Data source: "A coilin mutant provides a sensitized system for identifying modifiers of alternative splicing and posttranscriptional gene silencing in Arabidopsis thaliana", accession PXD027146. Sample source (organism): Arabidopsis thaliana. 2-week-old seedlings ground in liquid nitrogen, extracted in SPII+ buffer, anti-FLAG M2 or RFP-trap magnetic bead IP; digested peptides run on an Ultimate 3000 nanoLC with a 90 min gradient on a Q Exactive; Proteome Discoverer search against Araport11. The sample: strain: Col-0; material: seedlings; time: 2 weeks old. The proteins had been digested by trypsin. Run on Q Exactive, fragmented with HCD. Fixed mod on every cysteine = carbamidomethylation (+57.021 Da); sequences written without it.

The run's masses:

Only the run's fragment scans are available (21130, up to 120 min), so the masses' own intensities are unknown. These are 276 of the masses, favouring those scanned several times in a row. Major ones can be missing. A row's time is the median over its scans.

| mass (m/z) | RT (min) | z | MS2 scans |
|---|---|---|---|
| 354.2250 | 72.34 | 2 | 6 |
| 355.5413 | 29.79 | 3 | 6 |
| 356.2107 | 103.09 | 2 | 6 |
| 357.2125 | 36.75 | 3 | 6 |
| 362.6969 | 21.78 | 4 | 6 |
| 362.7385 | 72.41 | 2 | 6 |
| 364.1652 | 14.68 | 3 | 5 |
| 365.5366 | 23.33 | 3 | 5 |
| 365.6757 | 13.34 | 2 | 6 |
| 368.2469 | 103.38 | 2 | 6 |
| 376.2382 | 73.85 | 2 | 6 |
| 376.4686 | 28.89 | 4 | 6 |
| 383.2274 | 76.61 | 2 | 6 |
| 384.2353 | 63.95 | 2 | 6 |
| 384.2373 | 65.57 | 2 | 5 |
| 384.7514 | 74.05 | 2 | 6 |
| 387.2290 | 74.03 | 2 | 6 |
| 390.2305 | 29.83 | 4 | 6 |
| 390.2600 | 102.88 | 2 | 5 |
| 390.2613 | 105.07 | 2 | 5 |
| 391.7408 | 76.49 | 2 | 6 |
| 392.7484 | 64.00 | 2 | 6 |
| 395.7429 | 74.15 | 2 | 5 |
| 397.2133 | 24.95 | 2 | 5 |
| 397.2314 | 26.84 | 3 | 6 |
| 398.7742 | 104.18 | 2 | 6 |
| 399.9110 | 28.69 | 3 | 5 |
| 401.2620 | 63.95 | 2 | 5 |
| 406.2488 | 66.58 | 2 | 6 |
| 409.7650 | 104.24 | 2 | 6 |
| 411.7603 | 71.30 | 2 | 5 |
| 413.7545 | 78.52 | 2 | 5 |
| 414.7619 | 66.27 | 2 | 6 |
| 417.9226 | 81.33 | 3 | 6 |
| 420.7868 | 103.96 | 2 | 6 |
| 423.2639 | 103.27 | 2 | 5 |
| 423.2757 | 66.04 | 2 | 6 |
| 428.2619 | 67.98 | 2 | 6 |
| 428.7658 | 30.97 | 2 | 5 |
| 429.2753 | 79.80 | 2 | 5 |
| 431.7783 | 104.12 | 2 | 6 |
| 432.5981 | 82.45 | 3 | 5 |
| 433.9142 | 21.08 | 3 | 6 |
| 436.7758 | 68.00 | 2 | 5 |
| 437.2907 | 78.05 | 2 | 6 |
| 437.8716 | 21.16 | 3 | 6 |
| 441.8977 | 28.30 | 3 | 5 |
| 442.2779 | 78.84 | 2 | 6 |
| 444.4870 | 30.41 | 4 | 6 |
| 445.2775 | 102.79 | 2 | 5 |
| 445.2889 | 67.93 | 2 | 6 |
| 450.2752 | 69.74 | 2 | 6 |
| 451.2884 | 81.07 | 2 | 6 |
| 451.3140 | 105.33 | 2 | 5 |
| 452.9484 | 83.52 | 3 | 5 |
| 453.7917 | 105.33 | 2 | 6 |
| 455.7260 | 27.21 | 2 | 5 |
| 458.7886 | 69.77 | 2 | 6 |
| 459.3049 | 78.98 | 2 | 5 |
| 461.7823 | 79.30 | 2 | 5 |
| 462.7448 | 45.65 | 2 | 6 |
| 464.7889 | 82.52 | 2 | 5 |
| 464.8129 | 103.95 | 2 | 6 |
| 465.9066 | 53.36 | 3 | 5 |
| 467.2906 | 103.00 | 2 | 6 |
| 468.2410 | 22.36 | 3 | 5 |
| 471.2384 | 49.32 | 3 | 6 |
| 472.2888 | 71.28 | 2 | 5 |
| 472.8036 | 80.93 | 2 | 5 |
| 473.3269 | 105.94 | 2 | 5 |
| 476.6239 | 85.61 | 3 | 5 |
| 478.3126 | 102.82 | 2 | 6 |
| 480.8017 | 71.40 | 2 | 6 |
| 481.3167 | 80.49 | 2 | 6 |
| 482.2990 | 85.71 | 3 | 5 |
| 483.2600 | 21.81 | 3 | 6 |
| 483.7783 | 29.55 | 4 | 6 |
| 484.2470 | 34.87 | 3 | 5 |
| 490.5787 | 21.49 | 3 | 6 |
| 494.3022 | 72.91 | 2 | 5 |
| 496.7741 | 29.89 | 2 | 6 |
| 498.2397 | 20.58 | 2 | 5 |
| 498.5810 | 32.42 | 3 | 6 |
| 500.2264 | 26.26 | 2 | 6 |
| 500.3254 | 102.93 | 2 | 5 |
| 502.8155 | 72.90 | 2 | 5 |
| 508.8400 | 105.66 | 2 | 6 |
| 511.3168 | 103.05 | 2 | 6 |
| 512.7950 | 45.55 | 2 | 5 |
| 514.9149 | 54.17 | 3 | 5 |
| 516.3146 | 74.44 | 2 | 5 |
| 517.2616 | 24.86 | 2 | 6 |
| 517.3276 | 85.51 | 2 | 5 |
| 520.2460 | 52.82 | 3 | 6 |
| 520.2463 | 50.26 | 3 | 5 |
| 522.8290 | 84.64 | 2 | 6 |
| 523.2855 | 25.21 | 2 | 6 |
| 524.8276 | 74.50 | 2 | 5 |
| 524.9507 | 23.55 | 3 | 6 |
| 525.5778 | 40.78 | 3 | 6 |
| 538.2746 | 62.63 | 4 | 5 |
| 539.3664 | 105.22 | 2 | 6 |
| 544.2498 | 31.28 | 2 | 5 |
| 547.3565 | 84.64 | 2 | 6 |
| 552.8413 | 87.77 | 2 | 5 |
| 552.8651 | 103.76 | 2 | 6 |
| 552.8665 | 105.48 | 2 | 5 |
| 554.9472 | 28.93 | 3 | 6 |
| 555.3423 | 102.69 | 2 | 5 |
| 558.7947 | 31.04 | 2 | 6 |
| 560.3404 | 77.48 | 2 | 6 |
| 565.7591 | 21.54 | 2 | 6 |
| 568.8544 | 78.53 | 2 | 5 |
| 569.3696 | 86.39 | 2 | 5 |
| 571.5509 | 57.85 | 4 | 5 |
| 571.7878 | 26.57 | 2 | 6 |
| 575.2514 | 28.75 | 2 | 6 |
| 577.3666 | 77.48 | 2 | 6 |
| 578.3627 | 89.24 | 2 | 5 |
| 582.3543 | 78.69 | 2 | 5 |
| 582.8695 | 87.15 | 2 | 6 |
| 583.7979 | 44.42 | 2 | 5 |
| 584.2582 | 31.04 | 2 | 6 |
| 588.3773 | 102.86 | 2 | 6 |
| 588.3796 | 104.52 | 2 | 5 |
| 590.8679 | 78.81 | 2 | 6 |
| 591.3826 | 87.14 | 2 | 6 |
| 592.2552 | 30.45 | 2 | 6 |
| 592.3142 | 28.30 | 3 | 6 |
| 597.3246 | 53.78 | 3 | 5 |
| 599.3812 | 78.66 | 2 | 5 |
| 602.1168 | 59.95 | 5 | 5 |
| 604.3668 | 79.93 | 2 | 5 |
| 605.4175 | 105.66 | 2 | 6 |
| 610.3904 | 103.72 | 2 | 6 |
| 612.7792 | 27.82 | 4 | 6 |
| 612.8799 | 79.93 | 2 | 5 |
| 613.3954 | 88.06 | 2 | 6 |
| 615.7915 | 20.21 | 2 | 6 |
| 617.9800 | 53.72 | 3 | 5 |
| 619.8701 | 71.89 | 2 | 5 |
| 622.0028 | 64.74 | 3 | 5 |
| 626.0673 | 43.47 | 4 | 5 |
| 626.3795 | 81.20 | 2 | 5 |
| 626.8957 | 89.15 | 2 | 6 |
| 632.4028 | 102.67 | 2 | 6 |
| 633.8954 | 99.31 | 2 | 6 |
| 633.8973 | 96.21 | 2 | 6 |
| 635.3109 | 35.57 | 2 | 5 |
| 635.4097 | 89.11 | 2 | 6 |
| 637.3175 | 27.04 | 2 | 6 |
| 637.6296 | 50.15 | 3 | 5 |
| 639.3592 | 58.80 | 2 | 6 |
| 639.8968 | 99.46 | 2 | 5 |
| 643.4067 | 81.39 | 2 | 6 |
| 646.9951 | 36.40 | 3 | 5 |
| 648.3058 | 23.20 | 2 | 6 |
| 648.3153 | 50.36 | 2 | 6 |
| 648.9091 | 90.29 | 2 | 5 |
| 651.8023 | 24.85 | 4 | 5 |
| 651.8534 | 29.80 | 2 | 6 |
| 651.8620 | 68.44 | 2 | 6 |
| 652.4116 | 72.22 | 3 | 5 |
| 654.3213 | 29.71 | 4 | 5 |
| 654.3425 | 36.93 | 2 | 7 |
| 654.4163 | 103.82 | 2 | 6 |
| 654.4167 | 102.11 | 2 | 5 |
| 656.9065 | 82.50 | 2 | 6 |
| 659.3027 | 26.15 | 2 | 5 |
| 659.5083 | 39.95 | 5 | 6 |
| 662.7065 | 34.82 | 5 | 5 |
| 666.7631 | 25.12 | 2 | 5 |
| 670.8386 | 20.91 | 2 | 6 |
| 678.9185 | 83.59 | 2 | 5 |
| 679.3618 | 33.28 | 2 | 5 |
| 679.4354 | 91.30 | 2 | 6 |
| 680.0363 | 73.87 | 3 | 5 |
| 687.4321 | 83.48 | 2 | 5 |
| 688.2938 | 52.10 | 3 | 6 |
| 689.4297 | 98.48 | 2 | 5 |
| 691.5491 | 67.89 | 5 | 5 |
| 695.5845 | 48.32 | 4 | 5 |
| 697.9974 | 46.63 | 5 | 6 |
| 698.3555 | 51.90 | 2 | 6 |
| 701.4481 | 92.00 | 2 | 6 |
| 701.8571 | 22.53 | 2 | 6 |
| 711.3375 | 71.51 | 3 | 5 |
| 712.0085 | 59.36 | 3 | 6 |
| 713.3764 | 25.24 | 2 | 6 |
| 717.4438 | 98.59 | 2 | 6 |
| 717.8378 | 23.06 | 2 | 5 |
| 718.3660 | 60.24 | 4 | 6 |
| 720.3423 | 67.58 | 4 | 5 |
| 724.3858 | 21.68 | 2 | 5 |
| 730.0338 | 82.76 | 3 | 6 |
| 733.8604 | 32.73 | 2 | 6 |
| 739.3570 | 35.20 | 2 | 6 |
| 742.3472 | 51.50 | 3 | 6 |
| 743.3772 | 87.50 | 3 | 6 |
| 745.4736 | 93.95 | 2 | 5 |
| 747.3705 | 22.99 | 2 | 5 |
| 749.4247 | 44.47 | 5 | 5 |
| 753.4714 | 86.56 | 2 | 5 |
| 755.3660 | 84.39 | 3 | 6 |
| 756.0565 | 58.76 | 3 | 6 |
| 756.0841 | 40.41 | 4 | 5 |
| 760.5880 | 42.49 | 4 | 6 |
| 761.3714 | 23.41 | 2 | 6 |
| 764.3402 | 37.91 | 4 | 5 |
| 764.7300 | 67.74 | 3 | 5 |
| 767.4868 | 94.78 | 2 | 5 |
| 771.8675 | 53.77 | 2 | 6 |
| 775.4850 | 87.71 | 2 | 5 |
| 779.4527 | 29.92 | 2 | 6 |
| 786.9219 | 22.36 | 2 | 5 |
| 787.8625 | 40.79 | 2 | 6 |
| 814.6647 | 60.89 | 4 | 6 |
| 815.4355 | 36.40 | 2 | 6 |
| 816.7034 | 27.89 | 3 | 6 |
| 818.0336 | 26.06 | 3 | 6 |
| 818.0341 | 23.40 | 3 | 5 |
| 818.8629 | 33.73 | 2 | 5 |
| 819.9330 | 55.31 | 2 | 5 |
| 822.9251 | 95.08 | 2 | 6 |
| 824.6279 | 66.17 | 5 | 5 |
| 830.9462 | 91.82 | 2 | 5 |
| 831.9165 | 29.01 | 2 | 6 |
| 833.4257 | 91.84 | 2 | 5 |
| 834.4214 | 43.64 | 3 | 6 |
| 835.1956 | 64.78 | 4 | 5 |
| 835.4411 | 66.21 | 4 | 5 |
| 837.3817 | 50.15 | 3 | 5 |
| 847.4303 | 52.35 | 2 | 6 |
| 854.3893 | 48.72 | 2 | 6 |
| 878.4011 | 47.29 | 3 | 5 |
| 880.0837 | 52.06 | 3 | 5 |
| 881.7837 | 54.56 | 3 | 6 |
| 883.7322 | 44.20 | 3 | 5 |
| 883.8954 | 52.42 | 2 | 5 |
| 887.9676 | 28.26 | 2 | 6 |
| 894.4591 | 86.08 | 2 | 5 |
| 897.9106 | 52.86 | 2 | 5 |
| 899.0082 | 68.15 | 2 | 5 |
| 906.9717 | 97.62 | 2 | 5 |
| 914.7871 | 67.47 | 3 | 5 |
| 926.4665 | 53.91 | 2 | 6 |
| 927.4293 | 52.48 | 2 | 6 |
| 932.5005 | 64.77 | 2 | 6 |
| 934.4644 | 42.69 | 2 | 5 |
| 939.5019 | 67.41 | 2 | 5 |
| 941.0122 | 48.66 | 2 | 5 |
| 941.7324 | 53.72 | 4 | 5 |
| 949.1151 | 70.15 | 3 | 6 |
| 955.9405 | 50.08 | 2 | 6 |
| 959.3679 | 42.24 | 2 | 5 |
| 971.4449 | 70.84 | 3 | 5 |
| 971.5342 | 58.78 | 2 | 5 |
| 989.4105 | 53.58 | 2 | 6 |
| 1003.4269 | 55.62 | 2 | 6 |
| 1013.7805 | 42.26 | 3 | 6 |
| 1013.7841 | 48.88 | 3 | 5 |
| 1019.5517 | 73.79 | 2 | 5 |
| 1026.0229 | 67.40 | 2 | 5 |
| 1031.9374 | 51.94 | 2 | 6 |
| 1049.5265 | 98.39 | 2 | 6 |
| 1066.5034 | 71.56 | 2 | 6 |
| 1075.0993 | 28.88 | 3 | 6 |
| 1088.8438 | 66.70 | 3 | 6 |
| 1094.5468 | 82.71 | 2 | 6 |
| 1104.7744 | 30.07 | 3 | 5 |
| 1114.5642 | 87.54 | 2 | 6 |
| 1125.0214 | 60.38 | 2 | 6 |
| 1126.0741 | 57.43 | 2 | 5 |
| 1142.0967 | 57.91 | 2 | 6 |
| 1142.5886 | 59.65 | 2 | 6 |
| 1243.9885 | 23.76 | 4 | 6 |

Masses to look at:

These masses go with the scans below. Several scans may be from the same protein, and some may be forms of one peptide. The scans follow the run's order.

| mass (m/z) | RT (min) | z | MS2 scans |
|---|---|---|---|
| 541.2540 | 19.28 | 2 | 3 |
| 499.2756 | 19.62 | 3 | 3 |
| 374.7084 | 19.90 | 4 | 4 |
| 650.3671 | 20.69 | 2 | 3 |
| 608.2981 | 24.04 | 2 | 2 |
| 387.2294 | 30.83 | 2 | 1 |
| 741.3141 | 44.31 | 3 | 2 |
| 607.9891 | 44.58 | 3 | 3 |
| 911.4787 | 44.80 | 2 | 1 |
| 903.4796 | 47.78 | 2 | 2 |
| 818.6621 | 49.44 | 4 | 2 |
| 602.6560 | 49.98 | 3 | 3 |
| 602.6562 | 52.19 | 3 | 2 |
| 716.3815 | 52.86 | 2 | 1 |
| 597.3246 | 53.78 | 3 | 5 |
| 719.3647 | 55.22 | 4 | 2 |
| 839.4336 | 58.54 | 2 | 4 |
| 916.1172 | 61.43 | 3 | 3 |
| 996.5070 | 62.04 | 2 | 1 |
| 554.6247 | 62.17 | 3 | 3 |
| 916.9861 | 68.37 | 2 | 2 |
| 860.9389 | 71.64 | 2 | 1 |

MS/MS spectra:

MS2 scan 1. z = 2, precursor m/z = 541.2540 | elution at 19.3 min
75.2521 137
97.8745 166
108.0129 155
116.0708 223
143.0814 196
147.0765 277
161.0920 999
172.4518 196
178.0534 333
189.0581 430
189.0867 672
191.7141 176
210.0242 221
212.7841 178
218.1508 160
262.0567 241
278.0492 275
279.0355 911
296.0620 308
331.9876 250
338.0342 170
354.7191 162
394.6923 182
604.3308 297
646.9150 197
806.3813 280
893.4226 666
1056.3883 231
Top candidate: TSSSDSAEVAK
Conf.: 0.90
Identified fragments: 161.0920: a2; 189.0867: b2; 218.1508: y2; 394.6923: y8-H2O 2+; 604.3308: y6; 806.3813: y8; 893.4226: y9

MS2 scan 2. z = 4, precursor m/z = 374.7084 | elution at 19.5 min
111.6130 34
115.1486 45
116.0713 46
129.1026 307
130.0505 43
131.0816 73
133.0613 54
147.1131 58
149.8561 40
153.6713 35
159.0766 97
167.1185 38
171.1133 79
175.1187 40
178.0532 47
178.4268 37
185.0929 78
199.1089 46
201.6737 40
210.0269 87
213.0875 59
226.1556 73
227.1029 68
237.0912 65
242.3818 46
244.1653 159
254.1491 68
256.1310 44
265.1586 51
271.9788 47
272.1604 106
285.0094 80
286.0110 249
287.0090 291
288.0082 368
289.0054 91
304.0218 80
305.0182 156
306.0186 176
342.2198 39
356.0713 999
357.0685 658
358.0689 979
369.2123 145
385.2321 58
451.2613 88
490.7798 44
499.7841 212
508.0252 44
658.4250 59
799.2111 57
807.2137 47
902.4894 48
Top candidate: SALPEPDQSAKKPK
Conf.: 0.99
Identified fragments: 129.1026: y1-H2O; 131.0816: a2; 147.1131: y1; 159.0766: b2; 226.1556: y2-H2O; 244.1653: y2; 254.1491: b3-H2O; 272.1604: b3; 369.2123: b4; 385.2321: y7-NH3 2+; 451.2613: y8 2+; 490.7798: y9-H2O 2+; 499.7841: y9 2+; 658.4250: y6

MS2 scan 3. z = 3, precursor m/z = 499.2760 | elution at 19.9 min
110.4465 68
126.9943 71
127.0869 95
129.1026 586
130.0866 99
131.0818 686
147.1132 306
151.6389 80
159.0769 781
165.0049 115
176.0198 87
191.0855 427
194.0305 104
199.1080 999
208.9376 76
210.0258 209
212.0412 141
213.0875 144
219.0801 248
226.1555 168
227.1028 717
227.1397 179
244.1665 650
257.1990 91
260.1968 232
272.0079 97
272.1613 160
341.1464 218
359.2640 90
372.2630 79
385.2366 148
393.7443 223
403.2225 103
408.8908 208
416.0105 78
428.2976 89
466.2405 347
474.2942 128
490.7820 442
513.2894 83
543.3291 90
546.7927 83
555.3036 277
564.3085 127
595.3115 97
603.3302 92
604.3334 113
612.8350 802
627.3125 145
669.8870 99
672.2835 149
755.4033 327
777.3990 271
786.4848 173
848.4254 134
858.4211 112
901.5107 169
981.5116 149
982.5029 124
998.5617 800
Same neutral mass as scan 2, in a different charge state and at about the same time. The peaks in common include scan 2's b2, b3, y1 and y2.
Top candidate: SALPEPDQSAKKPK
Conf.: 0.99
Identified fragments: 129.1026: y1-H2O; 130.0866: y1-NH3; 131.0818: a2; 147.1132: y1; 159.0769: b2; 199.1080: internal-PE-CO; 213.0875: internal-PD; 226.1555: y2-H2O; 227.1028: internal-PE; 227.1397: y2-NH3; 244.1665: y2; 257.1990: internal-KK; 272.1613: b3; 341.1464: internal-PDQ; 372.2630: y3; 385.2366: y7-NH3 2+; 393.7443: y7 2+; 408.8908: y11 3+; 490.7820: y9-H2O 2+; 555.3036: y10-H2O 2+; 564.3085: y10 2+; 595.3115: b6; 612.8350: y11 2+; 627.3125: internal-PDQSAK; 786.4848: y7; 901.5107: y8; 998.5617: y9

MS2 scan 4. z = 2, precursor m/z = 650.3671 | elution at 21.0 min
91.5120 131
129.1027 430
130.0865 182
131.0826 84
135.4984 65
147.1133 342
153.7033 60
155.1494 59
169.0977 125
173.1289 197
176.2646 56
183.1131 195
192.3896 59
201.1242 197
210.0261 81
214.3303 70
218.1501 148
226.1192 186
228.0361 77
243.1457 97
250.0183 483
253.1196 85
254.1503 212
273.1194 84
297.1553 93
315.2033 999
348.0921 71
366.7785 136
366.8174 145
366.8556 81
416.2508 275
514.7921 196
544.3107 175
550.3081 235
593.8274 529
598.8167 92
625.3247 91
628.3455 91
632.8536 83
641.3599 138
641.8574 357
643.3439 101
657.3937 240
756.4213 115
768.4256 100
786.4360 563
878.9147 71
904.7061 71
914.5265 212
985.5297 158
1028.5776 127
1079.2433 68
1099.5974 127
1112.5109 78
Top candidate: LSANKELQTPAK
Conf.: 0.99
Identified fragments: 129.1027: y1-H2O; 130.0865: y1-NH3; 147.1133: y1; 169.0977: internal-PA; 173.1289: a2; 183.1131: b2-H2O; 201.1242: b2; 218.1501: y2; 243.1457: internal-NK; 254.1503: b3-H2O; 273.1194: internal-SAN; 315.2033: y3; 416.2508: y4; 514.7921: y9 2+; 544.3107: y5; 550.3081: y10 2+; 593.8274: y11 2+; 625.3247: b6-H2O; 641.3599: p-H2O 2+; 641.8574: p-NH3 2+; 643.3439: b6; 657.3937: y6; 756.4213: b7; 768.4256: y7-H2O; 786.4360: y7; 914.5265: y8; 985.5297: b9; 1028.5776: y9; 1099.5974: y10

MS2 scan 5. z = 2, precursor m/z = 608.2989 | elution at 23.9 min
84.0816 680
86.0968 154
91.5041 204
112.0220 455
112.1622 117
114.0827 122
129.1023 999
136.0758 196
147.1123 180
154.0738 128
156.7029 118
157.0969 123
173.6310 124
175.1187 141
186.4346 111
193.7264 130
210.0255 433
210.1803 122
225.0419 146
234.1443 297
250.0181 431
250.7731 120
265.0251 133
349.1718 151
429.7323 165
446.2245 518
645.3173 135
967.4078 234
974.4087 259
Top candidate: KISYYDPDSK
Conf.: 0.99
Identified fragments: 84.0816: immonium K-NH3; 86.0968: immonium L/I; 129.1023: y1-H2O; 136.0758: immonium Y; 147.1123: y1; 234.1443: y2; 349.1718: y3; 446.2245: y4; 974.4087: y8

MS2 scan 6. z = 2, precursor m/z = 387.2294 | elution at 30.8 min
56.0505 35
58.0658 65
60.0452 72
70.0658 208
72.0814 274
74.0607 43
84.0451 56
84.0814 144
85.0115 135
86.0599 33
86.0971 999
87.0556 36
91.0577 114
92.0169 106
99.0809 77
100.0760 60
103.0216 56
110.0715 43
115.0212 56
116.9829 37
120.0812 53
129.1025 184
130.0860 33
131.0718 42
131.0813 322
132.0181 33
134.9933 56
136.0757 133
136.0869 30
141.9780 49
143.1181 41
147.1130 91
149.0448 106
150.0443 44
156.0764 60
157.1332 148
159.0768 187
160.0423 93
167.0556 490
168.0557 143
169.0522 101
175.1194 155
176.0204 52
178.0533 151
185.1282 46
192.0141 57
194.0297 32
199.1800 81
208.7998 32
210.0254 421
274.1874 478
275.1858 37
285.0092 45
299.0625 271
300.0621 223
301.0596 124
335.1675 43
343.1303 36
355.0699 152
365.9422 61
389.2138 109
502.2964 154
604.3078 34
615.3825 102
Top candidate: SALLDVR
Conf.: 0.95
Identified fragments: 60.0452: a1; 72.0814: immonium V; 86.0971: immonium L/I; 131.0813: a2; 159.0768: b2; 175.1194: y1; 274.1874: y2; 389.2138: y3; 502.2964: y4; 615.3825: y5

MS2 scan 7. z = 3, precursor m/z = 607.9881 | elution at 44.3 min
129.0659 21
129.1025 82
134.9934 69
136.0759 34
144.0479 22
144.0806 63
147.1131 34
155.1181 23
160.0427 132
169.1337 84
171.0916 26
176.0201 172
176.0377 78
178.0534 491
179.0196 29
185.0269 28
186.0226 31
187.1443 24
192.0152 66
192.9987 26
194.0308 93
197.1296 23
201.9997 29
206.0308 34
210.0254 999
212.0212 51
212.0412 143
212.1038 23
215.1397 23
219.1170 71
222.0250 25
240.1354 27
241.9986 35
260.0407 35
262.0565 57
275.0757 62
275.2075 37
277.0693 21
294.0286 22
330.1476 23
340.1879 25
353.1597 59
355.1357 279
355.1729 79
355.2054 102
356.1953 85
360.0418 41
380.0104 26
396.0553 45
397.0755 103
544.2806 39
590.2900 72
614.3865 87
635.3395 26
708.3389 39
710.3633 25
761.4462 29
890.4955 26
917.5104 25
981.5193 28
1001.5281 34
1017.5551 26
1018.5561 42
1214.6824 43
Top candidate: M[+15.9949]VTLM[+15.9949]PVQEFPIEKK
Conf.: 0.90
Identified fragments: 129.1025: y1-H2O; 147.1131: y1; 219.1170: a2; 275.2075: y2; 330.1476: b3-H2O; 544.2806: b5-CH4SO; 614.3865: y5; 761.4462: y6; 890.4955: y7; 1001.5281: y8-NH3; 1018.5561: y8; 1214.6824: y10

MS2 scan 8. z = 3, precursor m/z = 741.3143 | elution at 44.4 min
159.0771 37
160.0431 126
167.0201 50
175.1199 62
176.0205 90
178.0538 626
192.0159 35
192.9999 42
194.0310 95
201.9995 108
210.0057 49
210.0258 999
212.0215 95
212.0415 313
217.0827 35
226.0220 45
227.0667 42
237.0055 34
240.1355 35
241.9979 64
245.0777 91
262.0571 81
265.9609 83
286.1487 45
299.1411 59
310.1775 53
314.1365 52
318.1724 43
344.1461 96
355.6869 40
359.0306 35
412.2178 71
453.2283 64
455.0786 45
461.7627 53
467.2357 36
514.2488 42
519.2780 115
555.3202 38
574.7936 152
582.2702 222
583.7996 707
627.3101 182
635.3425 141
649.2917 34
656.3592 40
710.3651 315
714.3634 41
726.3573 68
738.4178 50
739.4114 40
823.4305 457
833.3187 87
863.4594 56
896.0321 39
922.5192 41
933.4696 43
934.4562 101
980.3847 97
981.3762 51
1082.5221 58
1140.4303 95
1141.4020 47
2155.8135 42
Top candidate: KTEEDDDFCMQPDTSLYK
Conf.: 0.90
Identified fragments: 310.1775: y2; 412.2178: y7 2+; 467.2357: y8-H2O 2+; 726.3573: y6; 823.4305: y7; 833.3187: b7; 933.4696: y8-H2O; 934.4562: y8-NH3; 980.3847: b8; 1082.5221: y9; 1140.4303: b9

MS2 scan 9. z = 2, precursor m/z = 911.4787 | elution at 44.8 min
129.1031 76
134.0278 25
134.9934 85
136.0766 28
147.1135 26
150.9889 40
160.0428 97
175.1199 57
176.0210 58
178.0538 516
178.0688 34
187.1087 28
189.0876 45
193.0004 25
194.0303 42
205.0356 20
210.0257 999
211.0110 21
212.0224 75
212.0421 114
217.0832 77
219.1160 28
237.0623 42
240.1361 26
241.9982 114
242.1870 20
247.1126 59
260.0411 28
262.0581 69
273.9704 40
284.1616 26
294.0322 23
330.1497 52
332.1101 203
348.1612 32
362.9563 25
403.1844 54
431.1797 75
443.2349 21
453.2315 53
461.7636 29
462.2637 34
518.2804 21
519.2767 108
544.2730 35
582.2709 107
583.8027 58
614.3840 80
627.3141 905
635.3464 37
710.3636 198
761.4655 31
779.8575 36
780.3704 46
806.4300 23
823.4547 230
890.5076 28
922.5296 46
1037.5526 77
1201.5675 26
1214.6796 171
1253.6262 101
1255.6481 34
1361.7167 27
The same neutral mass as scan 7, at another charge and at about the same time. The peaks in common include that scan's y1, y5, y7 and y10.
Top candidate: M[+15.9949]VTLM[+15.9949]PVQEFPIEKK
Conf.: 0.90
Identified fragments: 129.1031: y1-H2O; 147.1135: y1; 219.1160: a2; 247.1126: b2; 284.1616: b3-CH4SO; 330.1497: b3-H2O; 348.1612: b3; 443.2349: b4-H2O; 614.3840: y5; 761.4655: y6; 890.5076: y7; 1214.6796: y10; 1361.7167: y11

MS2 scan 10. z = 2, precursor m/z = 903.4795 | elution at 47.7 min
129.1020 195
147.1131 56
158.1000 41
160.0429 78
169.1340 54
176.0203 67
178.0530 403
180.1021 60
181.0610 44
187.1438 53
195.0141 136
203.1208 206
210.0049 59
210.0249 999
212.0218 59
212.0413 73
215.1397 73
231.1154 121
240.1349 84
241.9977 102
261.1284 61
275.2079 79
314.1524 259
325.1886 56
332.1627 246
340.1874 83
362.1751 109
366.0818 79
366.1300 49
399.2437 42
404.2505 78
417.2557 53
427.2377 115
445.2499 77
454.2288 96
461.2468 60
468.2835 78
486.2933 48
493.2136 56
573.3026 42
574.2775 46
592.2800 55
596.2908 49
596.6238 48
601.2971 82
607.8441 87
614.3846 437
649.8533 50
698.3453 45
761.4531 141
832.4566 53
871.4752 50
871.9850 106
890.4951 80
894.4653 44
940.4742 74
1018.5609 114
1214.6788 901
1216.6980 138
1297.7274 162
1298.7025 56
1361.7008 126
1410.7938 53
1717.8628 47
Against scan 7, this peptide measures about 16.00 Da lighter. Shared peaks include that scan's y1, y2, y5, y6, y7, y8 and y10.
Top candidate: MVTLM[+15.9949]PVQEFPIEKK
Conf.: 0.99
Identified fragments: 129.1020: y1-H2O; 147.1131: y1; 187.1438: internal-TL-CO; 203.1208: a2; 215.1397: internal-TL; 231.1154: b2; 261.1284: internal-LM[+15.9949]; 275.2079: y2; 314.1524: b3-H2O; 325.1886: internal-PVQ; 332.1627: b3; 340.1874: internal-PIE; 362.1751: internal-TLM[+15.9949]; 404.2505: y3; 417.2557: a4; 427.2377: b4-H2O; 445.2499: b4; 454.2288: internal-PVQE; 468.2835: internal-PIEK; 574.2775: b5-H2O; 592.2800: b5; 601.2971: internal-PVQEF; 607.8441: y10 2+; 614.3846: y5; 698.3453: internal-PVQEFP; 761.4531: y6; 871.4752: p-CH4SO 2+; 890.4951: y7; 894.4653: p-H2O 2+; 1018.5609: y8; 1214.6788: y10; 1361.7008: y11; 1410.7938: y12-CH4SO

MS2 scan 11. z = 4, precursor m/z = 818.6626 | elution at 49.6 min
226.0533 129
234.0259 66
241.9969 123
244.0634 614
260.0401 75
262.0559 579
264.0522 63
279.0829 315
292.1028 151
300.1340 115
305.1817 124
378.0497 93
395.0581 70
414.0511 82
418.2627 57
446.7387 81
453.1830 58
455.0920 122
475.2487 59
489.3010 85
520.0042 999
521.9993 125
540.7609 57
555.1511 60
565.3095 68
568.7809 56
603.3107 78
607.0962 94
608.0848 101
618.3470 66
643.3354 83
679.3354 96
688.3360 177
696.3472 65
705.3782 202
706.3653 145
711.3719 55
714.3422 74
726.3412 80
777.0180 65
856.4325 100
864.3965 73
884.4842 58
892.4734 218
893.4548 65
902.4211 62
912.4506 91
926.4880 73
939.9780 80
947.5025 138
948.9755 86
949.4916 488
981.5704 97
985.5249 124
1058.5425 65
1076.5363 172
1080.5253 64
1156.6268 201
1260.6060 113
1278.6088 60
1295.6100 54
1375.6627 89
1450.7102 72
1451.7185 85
Top candidate: LSANKELQTPAKENGEVSPW[+15.9949]EELSEALSAK
Conf.: 0.40
Identified fragments: 305.1817: y3; 418.2627: y4; 489.3010: y5; 618.3470: y6; 643.3354: b6; 679.3354: y12-H2O 2+; 688.3360: y12 2+; 705.3782: y7; 856.4325: b23 3+; 884.4842: b8; 939.9780: b18-H2O 2+; 947.5025: y9; 948.9755: b18 2+; 985.5249: b9; 1058.5425: y10-H2O; 1076.5363: y10; 1260.6060: y11-H2O; 1278.6088: y11; 1375.6627: y12

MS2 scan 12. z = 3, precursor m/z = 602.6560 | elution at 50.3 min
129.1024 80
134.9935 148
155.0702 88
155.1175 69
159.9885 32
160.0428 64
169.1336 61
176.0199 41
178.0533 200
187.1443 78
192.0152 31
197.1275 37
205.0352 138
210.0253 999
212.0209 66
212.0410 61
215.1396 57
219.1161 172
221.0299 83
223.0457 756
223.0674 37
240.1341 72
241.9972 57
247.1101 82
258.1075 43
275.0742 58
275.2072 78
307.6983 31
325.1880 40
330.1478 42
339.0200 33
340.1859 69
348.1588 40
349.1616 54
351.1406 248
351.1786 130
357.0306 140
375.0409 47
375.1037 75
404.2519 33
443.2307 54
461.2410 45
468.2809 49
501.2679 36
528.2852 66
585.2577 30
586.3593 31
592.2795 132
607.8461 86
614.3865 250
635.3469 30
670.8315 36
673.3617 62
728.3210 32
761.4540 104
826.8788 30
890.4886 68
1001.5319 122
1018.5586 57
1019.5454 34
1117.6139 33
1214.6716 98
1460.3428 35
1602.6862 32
The same neutral mass as scan 10, in a different charge state, but 3 min later. A modification may sit on another residue here, which would move the fragments between the two sites. The peaks in common include scan 10's y2, y3, y5, y6, y7, y8, y10 and y10 2+.
Top candidate: M[+15.9949]VTLMPVQEFPIEKK
Conf.: 0.99
Identified fragments: 129.1024: y1-H2O; 219.1161: a2; 247.1101: b2; 275.2072: y2; 307.6983: y5 2+; 325.1880: internal-PVQ; 330.1478: b3-H2O; 340.1859: internal-PIE; 348.1588: b3; 404.2519: y3; 443.2307: b4-H2O; 461.2410: b4; 468.2809: internal-PIEK; 501.2679: y8-NH3 2+; 528.2852: b5-CH4SO; 592.2795: b5; 607.8461: y10 2+; 614.3865: y5; 673.3617: y11 2+; 761.4540: y6; 890.4886: y7; 1001.5319: y8-NH3; 1018.5586: y8; 1117.6139: y9; 1214.6716: y10

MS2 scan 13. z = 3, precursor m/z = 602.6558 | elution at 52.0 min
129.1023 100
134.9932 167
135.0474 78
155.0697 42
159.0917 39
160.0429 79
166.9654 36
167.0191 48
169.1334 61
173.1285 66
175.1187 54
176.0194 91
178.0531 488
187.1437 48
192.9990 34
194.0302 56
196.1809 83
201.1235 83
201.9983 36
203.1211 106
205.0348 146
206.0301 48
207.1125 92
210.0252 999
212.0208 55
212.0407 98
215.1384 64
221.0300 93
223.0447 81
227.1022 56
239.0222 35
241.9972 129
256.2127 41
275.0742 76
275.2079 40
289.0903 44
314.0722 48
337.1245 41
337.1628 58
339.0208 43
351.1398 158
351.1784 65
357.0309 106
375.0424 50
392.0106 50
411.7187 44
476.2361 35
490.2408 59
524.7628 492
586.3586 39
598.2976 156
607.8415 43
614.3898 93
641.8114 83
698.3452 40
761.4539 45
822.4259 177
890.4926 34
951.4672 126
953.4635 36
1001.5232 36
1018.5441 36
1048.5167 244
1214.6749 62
Same precursor as scan 12, but 2 min later. A modification may sit on another residue here, which would move the fragments between the two sites. Shared peaks include that scan's y2, y5, y6, y7, y8, y10 and y10 2+.
Top candidate: MVTLM[+15.9949]PVQEFPIEKK
Conf.: 0.60
Close rivals: M[+15.9949]VTLMPVQEFPIEKK, 0.30
The peaks do not settle the modification site.
Identified fragments for the leading candidate: 129.1023: y1-H2O; 203.1211: a2; 275.2079: y2; 607.8415: y10 2+; 614.3898: y5; 761.4539: y6; 890.4926: y7; 1001.5232: y8-NH3; 1018.5441: y8; 1214.6749: y10

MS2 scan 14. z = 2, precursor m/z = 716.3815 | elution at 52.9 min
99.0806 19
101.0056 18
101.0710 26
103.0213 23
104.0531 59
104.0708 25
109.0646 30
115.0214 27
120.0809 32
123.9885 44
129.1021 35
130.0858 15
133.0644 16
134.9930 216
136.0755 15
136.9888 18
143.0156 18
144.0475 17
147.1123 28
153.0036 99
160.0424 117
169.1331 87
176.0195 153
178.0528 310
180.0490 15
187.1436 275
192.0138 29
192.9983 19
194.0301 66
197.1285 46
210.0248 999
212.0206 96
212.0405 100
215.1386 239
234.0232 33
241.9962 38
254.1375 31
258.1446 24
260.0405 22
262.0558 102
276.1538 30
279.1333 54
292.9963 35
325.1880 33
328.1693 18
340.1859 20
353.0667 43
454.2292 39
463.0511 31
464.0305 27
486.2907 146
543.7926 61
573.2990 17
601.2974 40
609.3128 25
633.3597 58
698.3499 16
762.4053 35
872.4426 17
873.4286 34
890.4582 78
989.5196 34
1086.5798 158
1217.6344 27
Top candidate: TLMPVQEFPIEK
Conf.: 0.99
Identified fragments: 101.0710: immonium Q; 104.0531: immonium M; 120.0809: immonium F; 129.1021: y1-H2O; 130.0858: y1-NH3; 147.1123: y1; 187.1436: a2; 197.1285: b2-H2O; 215.1386: b2; 258.1446: y2-H2O; 276.1538: y2; 325.1880: internal-PVQ; 328.1693: b3-H2O; 340.1859: internal-PIE; 454.2292: internal-PVQE; 486.2907: y4; 543.7926: y9 2+; 601.2974: internal-PVQEF; 609.3128: y10 2+; 633.3597: y5; 698.3499: internal-PVQEFP; 762.4053: y6; 872.4426: y7-H2O; 873.4286: y7-NH3; 890.4582: y7; 989.5196: y8; 1086.5798: y9

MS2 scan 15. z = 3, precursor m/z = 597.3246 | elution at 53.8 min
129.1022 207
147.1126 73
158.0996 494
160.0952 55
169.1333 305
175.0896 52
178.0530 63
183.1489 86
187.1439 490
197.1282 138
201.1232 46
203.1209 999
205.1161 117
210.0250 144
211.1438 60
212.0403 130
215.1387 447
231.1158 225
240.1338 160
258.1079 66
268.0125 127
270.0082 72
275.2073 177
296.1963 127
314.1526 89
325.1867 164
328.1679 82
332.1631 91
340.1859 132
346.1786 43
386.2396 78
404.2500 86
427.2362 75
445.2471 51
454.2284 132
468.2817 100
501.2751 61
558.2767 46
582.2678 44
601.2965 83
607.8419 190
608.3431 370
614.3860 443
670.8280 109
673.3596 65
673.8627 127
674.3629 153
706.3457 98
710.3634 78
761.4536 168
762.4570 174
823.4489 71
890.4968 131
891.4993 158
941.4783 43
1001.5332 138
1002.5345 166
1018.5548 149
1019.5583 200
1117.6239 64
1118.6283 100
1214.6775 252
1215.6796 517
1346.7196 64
Compared with scan 10, this peptide measures about 15.99 Da lighter. Recurring here: that scan's y2, y3, y5, y6, y7, y8, y10 and y10 2+.
Top candidate: MVTLMPVQEFPIEKK
Conf.: 0.99
Identified fragments: 129.1022: y1-H2O; 147.1126: y1; 203.1209: a2; 231.1158: b2; 275.2073: y2; 314.1526: b3-H2O; 325.1867: internal-PVQ; 328.1679: internal-MPV; 332.1631: b3; 340.1859: internal-PIE; 346.1786: internal-TLM; 386.2396: y3-H2O; 404.2500: y3; 427.2362: b4-H2O; 445.2471: b4; 454.2284: internal-PVQE; 468.2817: internal-PIEK; 558.2767: b5-H2O; 601.2965: internal-PVQEF; 607.8419: y10 2+; 614.3860: y5; 673.3596: y11 2+; 761.4536: y6; 890.4968: y7; 1001.5332: y8-NH3; 1002.5345: y8-NH3 M+1; 1018.5548: y8; 1117.6239: y9; 1214.6775: y10

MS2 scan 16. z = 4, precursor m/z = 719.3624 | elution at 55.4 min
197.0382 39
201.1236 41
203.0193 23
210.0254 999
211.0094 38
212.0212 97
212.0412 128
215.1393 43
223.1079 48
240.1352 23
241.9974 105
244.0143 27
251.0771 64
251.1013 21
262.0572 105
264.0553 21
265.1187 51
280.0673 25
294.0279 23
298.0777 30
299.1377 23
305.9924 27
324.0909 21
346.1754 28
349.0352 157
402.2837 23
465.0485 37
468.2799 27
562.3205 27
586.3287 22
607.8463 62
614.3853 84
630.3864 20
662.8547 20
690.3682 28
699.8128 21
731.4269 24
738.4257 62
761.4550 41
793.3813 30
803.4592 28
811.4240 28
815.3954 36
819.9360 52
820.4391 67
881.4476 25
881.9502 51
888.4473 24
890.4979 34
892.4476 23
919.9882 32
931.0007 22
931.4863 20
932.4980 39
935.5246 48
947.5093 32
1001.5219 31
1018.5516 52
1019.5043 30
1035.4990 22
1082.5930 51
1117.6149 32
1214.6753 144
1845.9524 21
Top candidate: ISYYDPDSKMVTLM[+15.9949]PVQEFPIEKK
Conf.: 0.45
Close rivals: ISYYDPDSKM[+15.9949]VTLMPVQEFPIEKK, 0.40
The peaks do not settle the modification site.
Identified fragments for the leading candidate: 201.1236: b2; 346.1754: b3-H2O; 607.8463: y10 2+; 614.3853: y5; 761.4550: y6; 890.4979: y7; 1001.5219: y8-NH3; 1018.5516: y8; 1117.6149: y9; 1214.6753: y10

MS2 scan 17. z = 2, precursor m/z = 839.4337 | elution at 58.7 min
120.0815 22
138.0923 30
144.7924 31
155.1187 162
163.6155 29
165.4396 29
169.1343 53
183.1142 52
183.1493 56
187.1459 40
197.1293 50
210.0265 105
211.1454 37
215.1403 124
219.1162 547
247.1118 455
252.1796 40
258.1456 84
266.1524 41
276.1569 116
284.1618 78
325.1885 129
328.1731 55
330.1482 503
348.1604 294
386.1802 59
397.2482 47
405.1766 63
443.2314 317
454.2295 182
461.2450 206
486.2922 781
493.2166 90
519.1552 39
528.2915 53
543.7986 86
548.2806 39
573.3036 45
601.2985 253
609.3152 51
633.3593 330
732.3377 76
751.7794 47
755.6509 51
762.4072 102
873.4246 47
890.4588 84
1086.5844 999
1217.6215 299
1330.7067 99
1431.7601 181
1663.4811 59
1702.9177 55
Against scan 10, the neutral mass is about 128.09 Da lighter. Shifted by that mass: scan 10's y3 to 276.1569 (y2 here), y5 to 486.2922 (y4 here), y6 to 633.3593 (y5 here), y7 to 762.4072 (y6 here), y8 to 890.4588 (y7 here).
Top candidate: M[+15.9949]VTLMPVQEFPIEK
Conf.: 0.99
Identified fragments: 120.0815: immonium F; 169.1343: internal-PV-CO; 183.1142: b2-CH4SO; 183.1493: internal-PI-CO; 187.1459: internal-TL-CO; 197.1293: internal-PV; 211.1454: internal-PI; 215.1403: internal-TL; 219.1162: a2; 247.1118: b2; 258.1456: y2-H2O; 276.1569: y2; 284.1618: b3-CH4SO; 325.1885: internal-PVQ; 330.1482: b3-H2O; 348.1604: b3; 397.2482: b4-CH4SO; 405.1766: internal-QEF; 443.2314: b4-H2O; 454.2295: internal-PVQE; 461.2450: b4; 486.2922: y4; 543.7986: y9 2+; 601.2985: internal-PVQEF; 609.3152: y10 2+; 633.3593: y5; 762.4072: y6; 873.4246: y7-NH3; 890.4588: y7; 1086.5844: y9; 1217.6215: y10; 1330.7067: y11; 1431.7601: y12

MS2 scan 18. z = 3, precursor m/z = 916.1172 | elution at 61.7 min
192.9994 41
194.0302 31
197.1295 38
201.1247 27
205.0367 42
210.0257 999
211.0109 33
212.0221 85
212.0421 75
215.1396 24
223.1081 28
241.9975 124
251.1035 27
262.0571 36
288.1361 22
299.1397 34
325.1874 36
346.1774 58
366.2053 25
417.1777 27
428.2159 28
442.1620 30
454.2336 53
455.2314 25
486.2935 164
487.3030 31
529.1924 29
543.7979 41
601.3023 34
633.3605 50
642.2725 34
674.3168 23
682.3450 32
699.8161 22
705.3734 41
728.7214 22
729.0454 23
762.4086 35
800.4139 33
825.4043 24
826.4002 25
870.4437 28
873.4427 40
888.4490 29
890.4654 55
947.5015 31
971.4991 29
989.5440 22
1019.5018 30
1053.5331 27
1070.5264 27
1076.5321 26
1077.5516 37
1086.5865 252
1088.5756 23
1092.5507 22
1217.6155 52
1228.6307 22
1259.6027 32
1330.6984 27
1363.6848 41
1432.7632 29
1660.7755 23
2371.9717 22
Compared with scan 17, the neutral mass is about 1068.48 Da heavier. Recurring here: that scan's y4, y5, y6, y7, y9, y9 2+, y10 and y11.
Top candidate: ISYYDPDSKM[+15.9949]VTLMPVQEFPIEK
Conf.: 0.90
Identified fragments: 201.1247: b2; 325.1874: internal-PVQ; 346.1774: b3-H2O; 428.2159: internal-PDSK; 442.1620: internal-YYD; 454.2336: internal-PVQE; 486.2935: y4; 529.1924: internal-SYYD; 543.7979: y9 2+; 601.3023: internal-PVQEF; 633.3605: y5; 642.2725: b5; 674.3168: internal-PDSKM[+15.9949]V; 699.8161: b12-H2O 2+; 762.4086: y6; 873.4427: y7-NH3; 890.4654: y7; 989.5440: y8; 1086.5865: y9; 1217.6155: y10; 1330.6984: y11; 1660.7755: b14

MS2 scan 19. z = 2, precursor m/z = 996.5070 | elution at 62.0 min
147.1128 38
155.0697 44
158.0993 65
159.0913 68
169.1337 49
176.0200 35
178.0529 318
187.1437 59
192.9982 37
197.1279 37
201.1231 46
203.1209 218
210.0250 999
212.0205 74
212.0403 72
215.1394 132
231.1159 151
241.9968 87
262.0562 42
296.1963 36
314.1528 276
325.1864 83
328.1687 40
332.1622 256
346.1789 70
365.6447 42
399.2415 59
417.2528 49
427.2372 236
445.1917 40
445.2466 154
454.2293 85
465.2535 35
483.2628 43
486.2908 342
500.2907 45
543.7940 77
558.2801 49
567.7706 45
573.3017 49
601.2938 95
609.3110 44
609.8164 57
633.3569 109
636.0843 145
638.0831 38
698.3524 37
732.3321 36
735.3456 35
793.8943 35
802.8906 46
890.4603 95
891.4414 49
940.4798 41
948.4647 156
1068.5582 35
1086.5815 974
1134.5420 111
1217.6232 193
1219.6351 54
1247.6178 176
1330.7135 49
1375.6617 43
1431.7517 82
Against scan 14, this peptide measures about 560.25 Da heavier. The peaks in common include scan 14's y1, y4, y5, y7, y9, y9 2+ and y10 2+.
Top candidate: DSKMVTLMPVQEFPIEK
Conf.: 0.99
Identified fragments: 147.1128: y1; 314.1528: internal-MVT-H2O; 325.1864: internal-PVQ; 328.1687: internal-MPV; 332.1622: internal-MVT; 346.1789: internal-TLM; 445.2466: internal-MVTL; 454.2293: internal-PVQE; 486.2908: y4; 543.7940: y9 2+; 601.2938: internal-PVQEF; 609.3110: y10 2+; 609.8164: y10 2+ M+1; 633.3569: y5; 698.3524: internal-PVQEFP; 890.4603: y7; 1086.5815: y9; 1217.6232: y10; 1330.7135: y11; 1431.7517: y12

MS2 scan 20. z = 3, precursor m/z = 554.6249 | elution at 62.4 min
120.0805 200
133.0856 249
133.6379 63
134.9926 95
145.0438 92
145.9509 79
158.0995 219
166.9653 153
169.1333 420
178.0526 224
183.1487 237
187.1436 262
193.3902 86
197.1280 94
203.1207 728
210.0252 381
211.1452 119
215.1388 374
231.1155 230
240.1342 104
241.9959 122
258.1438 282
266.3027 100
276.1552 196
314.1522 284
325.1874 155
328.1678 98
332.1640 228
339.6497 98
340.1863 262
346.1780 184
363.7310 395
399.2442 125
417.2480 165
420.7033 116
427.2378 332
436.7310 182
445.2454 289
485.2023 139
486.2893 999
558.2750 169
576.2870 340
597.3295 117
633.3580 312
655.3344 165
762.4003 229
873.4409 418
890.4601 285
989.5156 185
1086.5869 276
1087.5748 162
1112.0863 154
Compared with scan 17, the neutral mass is about 16.00 Da lighter. The peaks in common include that scan's y2, y4, y5, y6, y7 and y9. Moved by the same mass: that scan's b2 to 231.1155, b3 to 332.1640, b4 to 445.2454.
Top candidate: MVTLMPVQEFPIEK
Conf.: 0.99
Identified fragments: 120.0805: immonium F; 169.1333: internal-PV-CO; 183.1487: internal-PI-CO; 187.1436: internal-TL-CO; 197.1280: internal-PV; 203.1207: a2; 211.1452: internal-PI; 215.1388: internal-TL; 231.1155: b2; 258.1438: y2-H2O; 276.1552: y2; 314.1522: b3-H2O; 325.1874: internal-PVQ; 328.1678: internal-MPV; 332.1640: b3; 340.1863: internal-PIE; 346.1780: internal-TLM; 427.2378: b4-H2O; 436.7310: y7-H2O 2+; 445.2454: b4; 486.2893: y4; 558.2750: b5-H2O; 576.2870: b5; 633.3580: y5; 655.3344: b6-H2O; 762.4003: y6; 873.4409: y7-NH3; 890.4601: y7; 989.5156: y8; 1086.5869: y9

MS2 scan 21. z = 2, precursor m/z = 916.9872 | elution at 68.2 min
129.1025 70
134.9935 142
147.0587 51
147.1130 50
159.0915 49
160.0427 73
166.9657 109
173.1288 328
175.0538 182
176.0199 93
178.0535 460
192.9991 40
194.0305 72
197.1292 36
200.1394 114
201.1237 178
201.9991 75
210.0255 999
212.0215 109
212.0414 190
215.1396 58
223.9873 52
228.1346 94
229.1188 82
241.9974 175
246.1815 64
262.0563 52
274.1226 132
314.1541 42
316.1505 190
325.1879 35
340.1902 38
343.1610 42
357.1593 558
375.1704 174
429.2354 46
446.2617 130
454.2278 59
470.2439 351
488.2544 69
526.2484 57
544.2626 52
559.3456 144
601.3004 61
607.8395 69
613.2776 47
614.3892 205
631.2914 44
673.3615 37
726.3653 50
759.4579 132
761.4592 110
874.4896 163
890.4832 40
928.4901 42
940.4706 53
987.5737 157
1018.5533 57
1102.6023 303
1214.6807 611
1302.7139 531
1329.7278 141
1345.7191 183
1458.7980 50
Relative to scan 15, the neutral mass is about 43.01 Da heavier. Shared peaks include that scan's y1, y5, y6, y8, y10, y10 2+ and y11 2+. Moved by the same mass: that scan's b2 to 274.1226, b3 to 375.1704, b4 to 488.2544.
Top candidate: [+43.0058]-MVTLMPVQEFPIEKK
Conf.: 0.85
Identified fragments: 129.1025: y1-H2O; 147.0587: a1; 147.1130: y1; 175.0538: b1; 274.1226: b2; 325.1879: internal-PVQ; 340.1902: internal-PIE; 357.1593: b3-H2O; 375.1704: b3; 454.2278: internal-PVQE; 470.2439: b4-H2O; 488.2544: b4; 601.3004: internal-PVQEF; 607.8395: y10 2+; 614.3892: y5; 673.3615: y11 2+; 761.4592: y6; 1018.5533: y8; 1214.6807: y10; 1345.7191: y11; 1458.7980: y12

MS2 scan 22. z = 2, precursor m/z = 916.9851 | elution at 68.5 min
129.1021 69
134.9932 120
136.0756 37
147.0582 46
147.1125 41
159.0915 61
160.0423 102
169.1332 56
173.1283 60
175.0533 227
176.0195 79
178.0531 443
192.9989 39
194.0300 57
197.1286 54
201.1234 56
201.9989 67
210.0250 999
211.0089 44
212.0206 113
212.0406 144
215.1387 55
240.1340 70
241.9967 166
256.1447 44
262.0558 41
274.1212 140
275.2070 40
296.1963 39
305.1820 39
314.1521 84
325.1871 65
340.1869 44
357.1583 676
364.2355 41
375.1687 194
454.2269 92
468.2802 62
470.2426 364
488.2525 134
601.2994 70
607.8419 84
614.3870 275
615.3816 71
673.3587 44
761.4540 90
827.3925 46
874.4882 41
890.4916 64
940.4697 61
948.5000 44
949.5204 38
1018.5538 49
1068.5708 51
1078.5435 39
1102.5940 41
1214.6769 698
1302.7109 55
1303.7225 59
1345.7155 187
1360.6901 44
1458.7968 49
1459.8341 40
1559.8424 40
Same precursor as scan 21 and at about the same time. The peaks in common include that scan's y5, y6, y8, y10, y10 2+, y11, y11 2+ and y12.
Top candidate: [+43.0058]-MVTLMPVQEFPIEKK
Conf.: 0.85
Identified fragments: 129.1021: y1-H2O; 147.0582: a1; 147.1125: y1; 169.1332: internal-PV-CO; 173.1283: internal-VT-CO; 175.0533: b1; 197.1286: internal-PV; 201.1234: internal-VT; 215.1387: internal-TL; 274.1212: b2; 275.2070: y2; 325.1871: internal-PVQ; 340.1869: internal-PIE; 357.1583: b3-H2O; 375.1687: b3; 454.2269: internal-PVQE; 468.2802: internal-PIEK; 470.2426: b4-H2O; 488.2525: b4; 601.2994: internal-PVQEF; 607.8419: y10 2+; 614.3870: y5; 673.3587: y11 2+; 761.4540: y6; 890.4916: y7; 1018.5538: y8; 1214.6769: y10; 1345.7155: y11; 1458.7968: y12; 1559.8424: y13

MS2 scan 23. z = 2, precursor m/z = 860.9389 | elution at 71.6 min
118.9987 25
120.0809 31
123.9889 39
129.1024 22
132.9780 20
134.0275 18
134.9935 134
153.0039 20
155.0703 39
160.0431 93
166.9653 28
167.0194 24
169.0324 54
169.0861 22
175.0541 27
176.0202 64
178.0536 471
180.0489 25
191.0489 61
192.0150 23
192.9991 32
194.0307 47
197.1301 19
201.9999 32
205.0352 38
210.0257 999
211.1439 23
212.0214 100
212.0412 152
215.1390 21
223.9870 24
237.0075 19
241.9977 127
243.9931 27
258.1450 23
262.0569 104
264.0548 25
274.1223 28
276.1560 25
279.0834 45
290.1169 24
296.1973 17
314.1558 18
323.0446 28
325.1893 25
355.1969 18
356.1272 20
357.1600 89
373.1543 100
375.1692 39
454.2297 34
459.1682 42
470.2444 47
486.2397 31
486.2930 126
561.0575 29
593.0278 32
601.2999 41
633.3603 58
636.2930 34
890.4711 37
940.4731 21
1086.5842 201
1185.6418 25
Relative to scan 17, the neutral mass is about 43.01 Da heavier. Recurring here: that scan's y2, y4, y5, y7 and y9.
Top candidate: [+43.0058]-MVTLM[+15.9949]PVQEFPIEK
Conf.: 0.90
Identified fragments: 120.0809: immonium F; 129.1024: y1-H2O; 175.0541: b1; 258.1450: y2-H2O; 274.1223: b2; 276.1560: y2; 357.1600: b3-H2O; 375.1692: b3; 470.2444: b4-H2O; 486.2930: y4; 633.3603: y5; 890.4711: y7; 1086.5842: y9

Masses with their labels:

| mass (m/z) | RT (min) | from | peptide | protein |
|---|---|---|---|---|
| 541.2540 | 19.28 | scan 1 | TSSSDSAEVAK | COIL |
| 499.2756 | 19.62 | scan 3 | SALPEPDQSAKKPK | COIL |
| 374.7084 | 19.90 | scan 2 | SALPEPDQSAKKPK | COIL |
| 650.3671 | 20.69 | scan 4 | LSANKELQTPAK | COIL |
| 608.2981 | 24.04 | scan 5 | KISYYDPDSK | COIL |
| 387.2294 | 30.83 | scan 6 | SALLDVR | COIL |
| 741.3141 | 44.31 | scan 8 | KTEEDDDFCMQPDTSLYK | COIL |
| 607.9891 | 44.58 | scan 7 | M[+15.9949]VTLM[+15.9949]PVQEFPIEKK | COIL |
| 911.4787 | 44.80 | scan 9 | M[+15.9949]VTLM[+15.9949]PVQEFPIEKK | COIL |
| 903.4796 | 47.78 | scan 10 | MVTLM[+15.9949]PVQEFPIEKK | COIL |
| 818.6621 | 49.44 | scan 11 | LSANKELQTPAKENGEVSPW[+15.9949]EELSEALSAK (only a guess) | COIL, if the peptide is right |
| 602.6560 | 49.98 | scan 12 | M[+15.9949]VTLMPVQEFPIEKK | COIL |
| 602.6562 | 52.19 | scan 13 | MVTLM[+15.9949]PVQEFPIEKK (site uncertain) | COIL |
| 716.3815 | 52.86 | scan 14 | TLMPVQEFPIEK | COIL |
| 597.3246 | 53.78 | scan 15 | MVTLMPVQEFPIEKK | COIL |
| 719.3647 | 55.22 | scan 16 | ISYYDPDSKMVTLM[+15.9949]PVQEFPIEKK (site uncertain) | COIL |
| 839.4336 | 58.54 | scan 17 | M[+15.9949]VTLMPVQEFPIEK | COIL |
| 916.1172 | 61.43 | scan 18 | ISYYDPDSKM[+15.9949]VTLMPVQEFPIEK | COIL |
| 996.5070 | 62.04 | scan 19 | DSKMVTLMPVQEFPIEK | COIL |
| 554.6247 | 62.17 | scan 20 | MVTLMPVQEFPIEK | COIL |
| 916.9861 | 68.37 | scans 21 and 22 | [+43.0058]-MVTLMPVQEFPIEKK | COIL |
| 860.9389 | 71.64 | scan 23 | [+43.0058]-MVTLM[+15.9949]PVQEFPIEK | COIL |

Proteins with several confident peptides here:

- Scans 1, 2, 3, 4, 5, 6, 7, 8, 9, 10, 12, 13, 14, 15, 16, 17, 18, 19, 20, 21, 22 and 23: 12 peptides of Coilin (COIL, Q8RWK8). These scans cover residues 448-489, 499-505 and 509-545 of its 608 residues. Scan 11 may belong here too.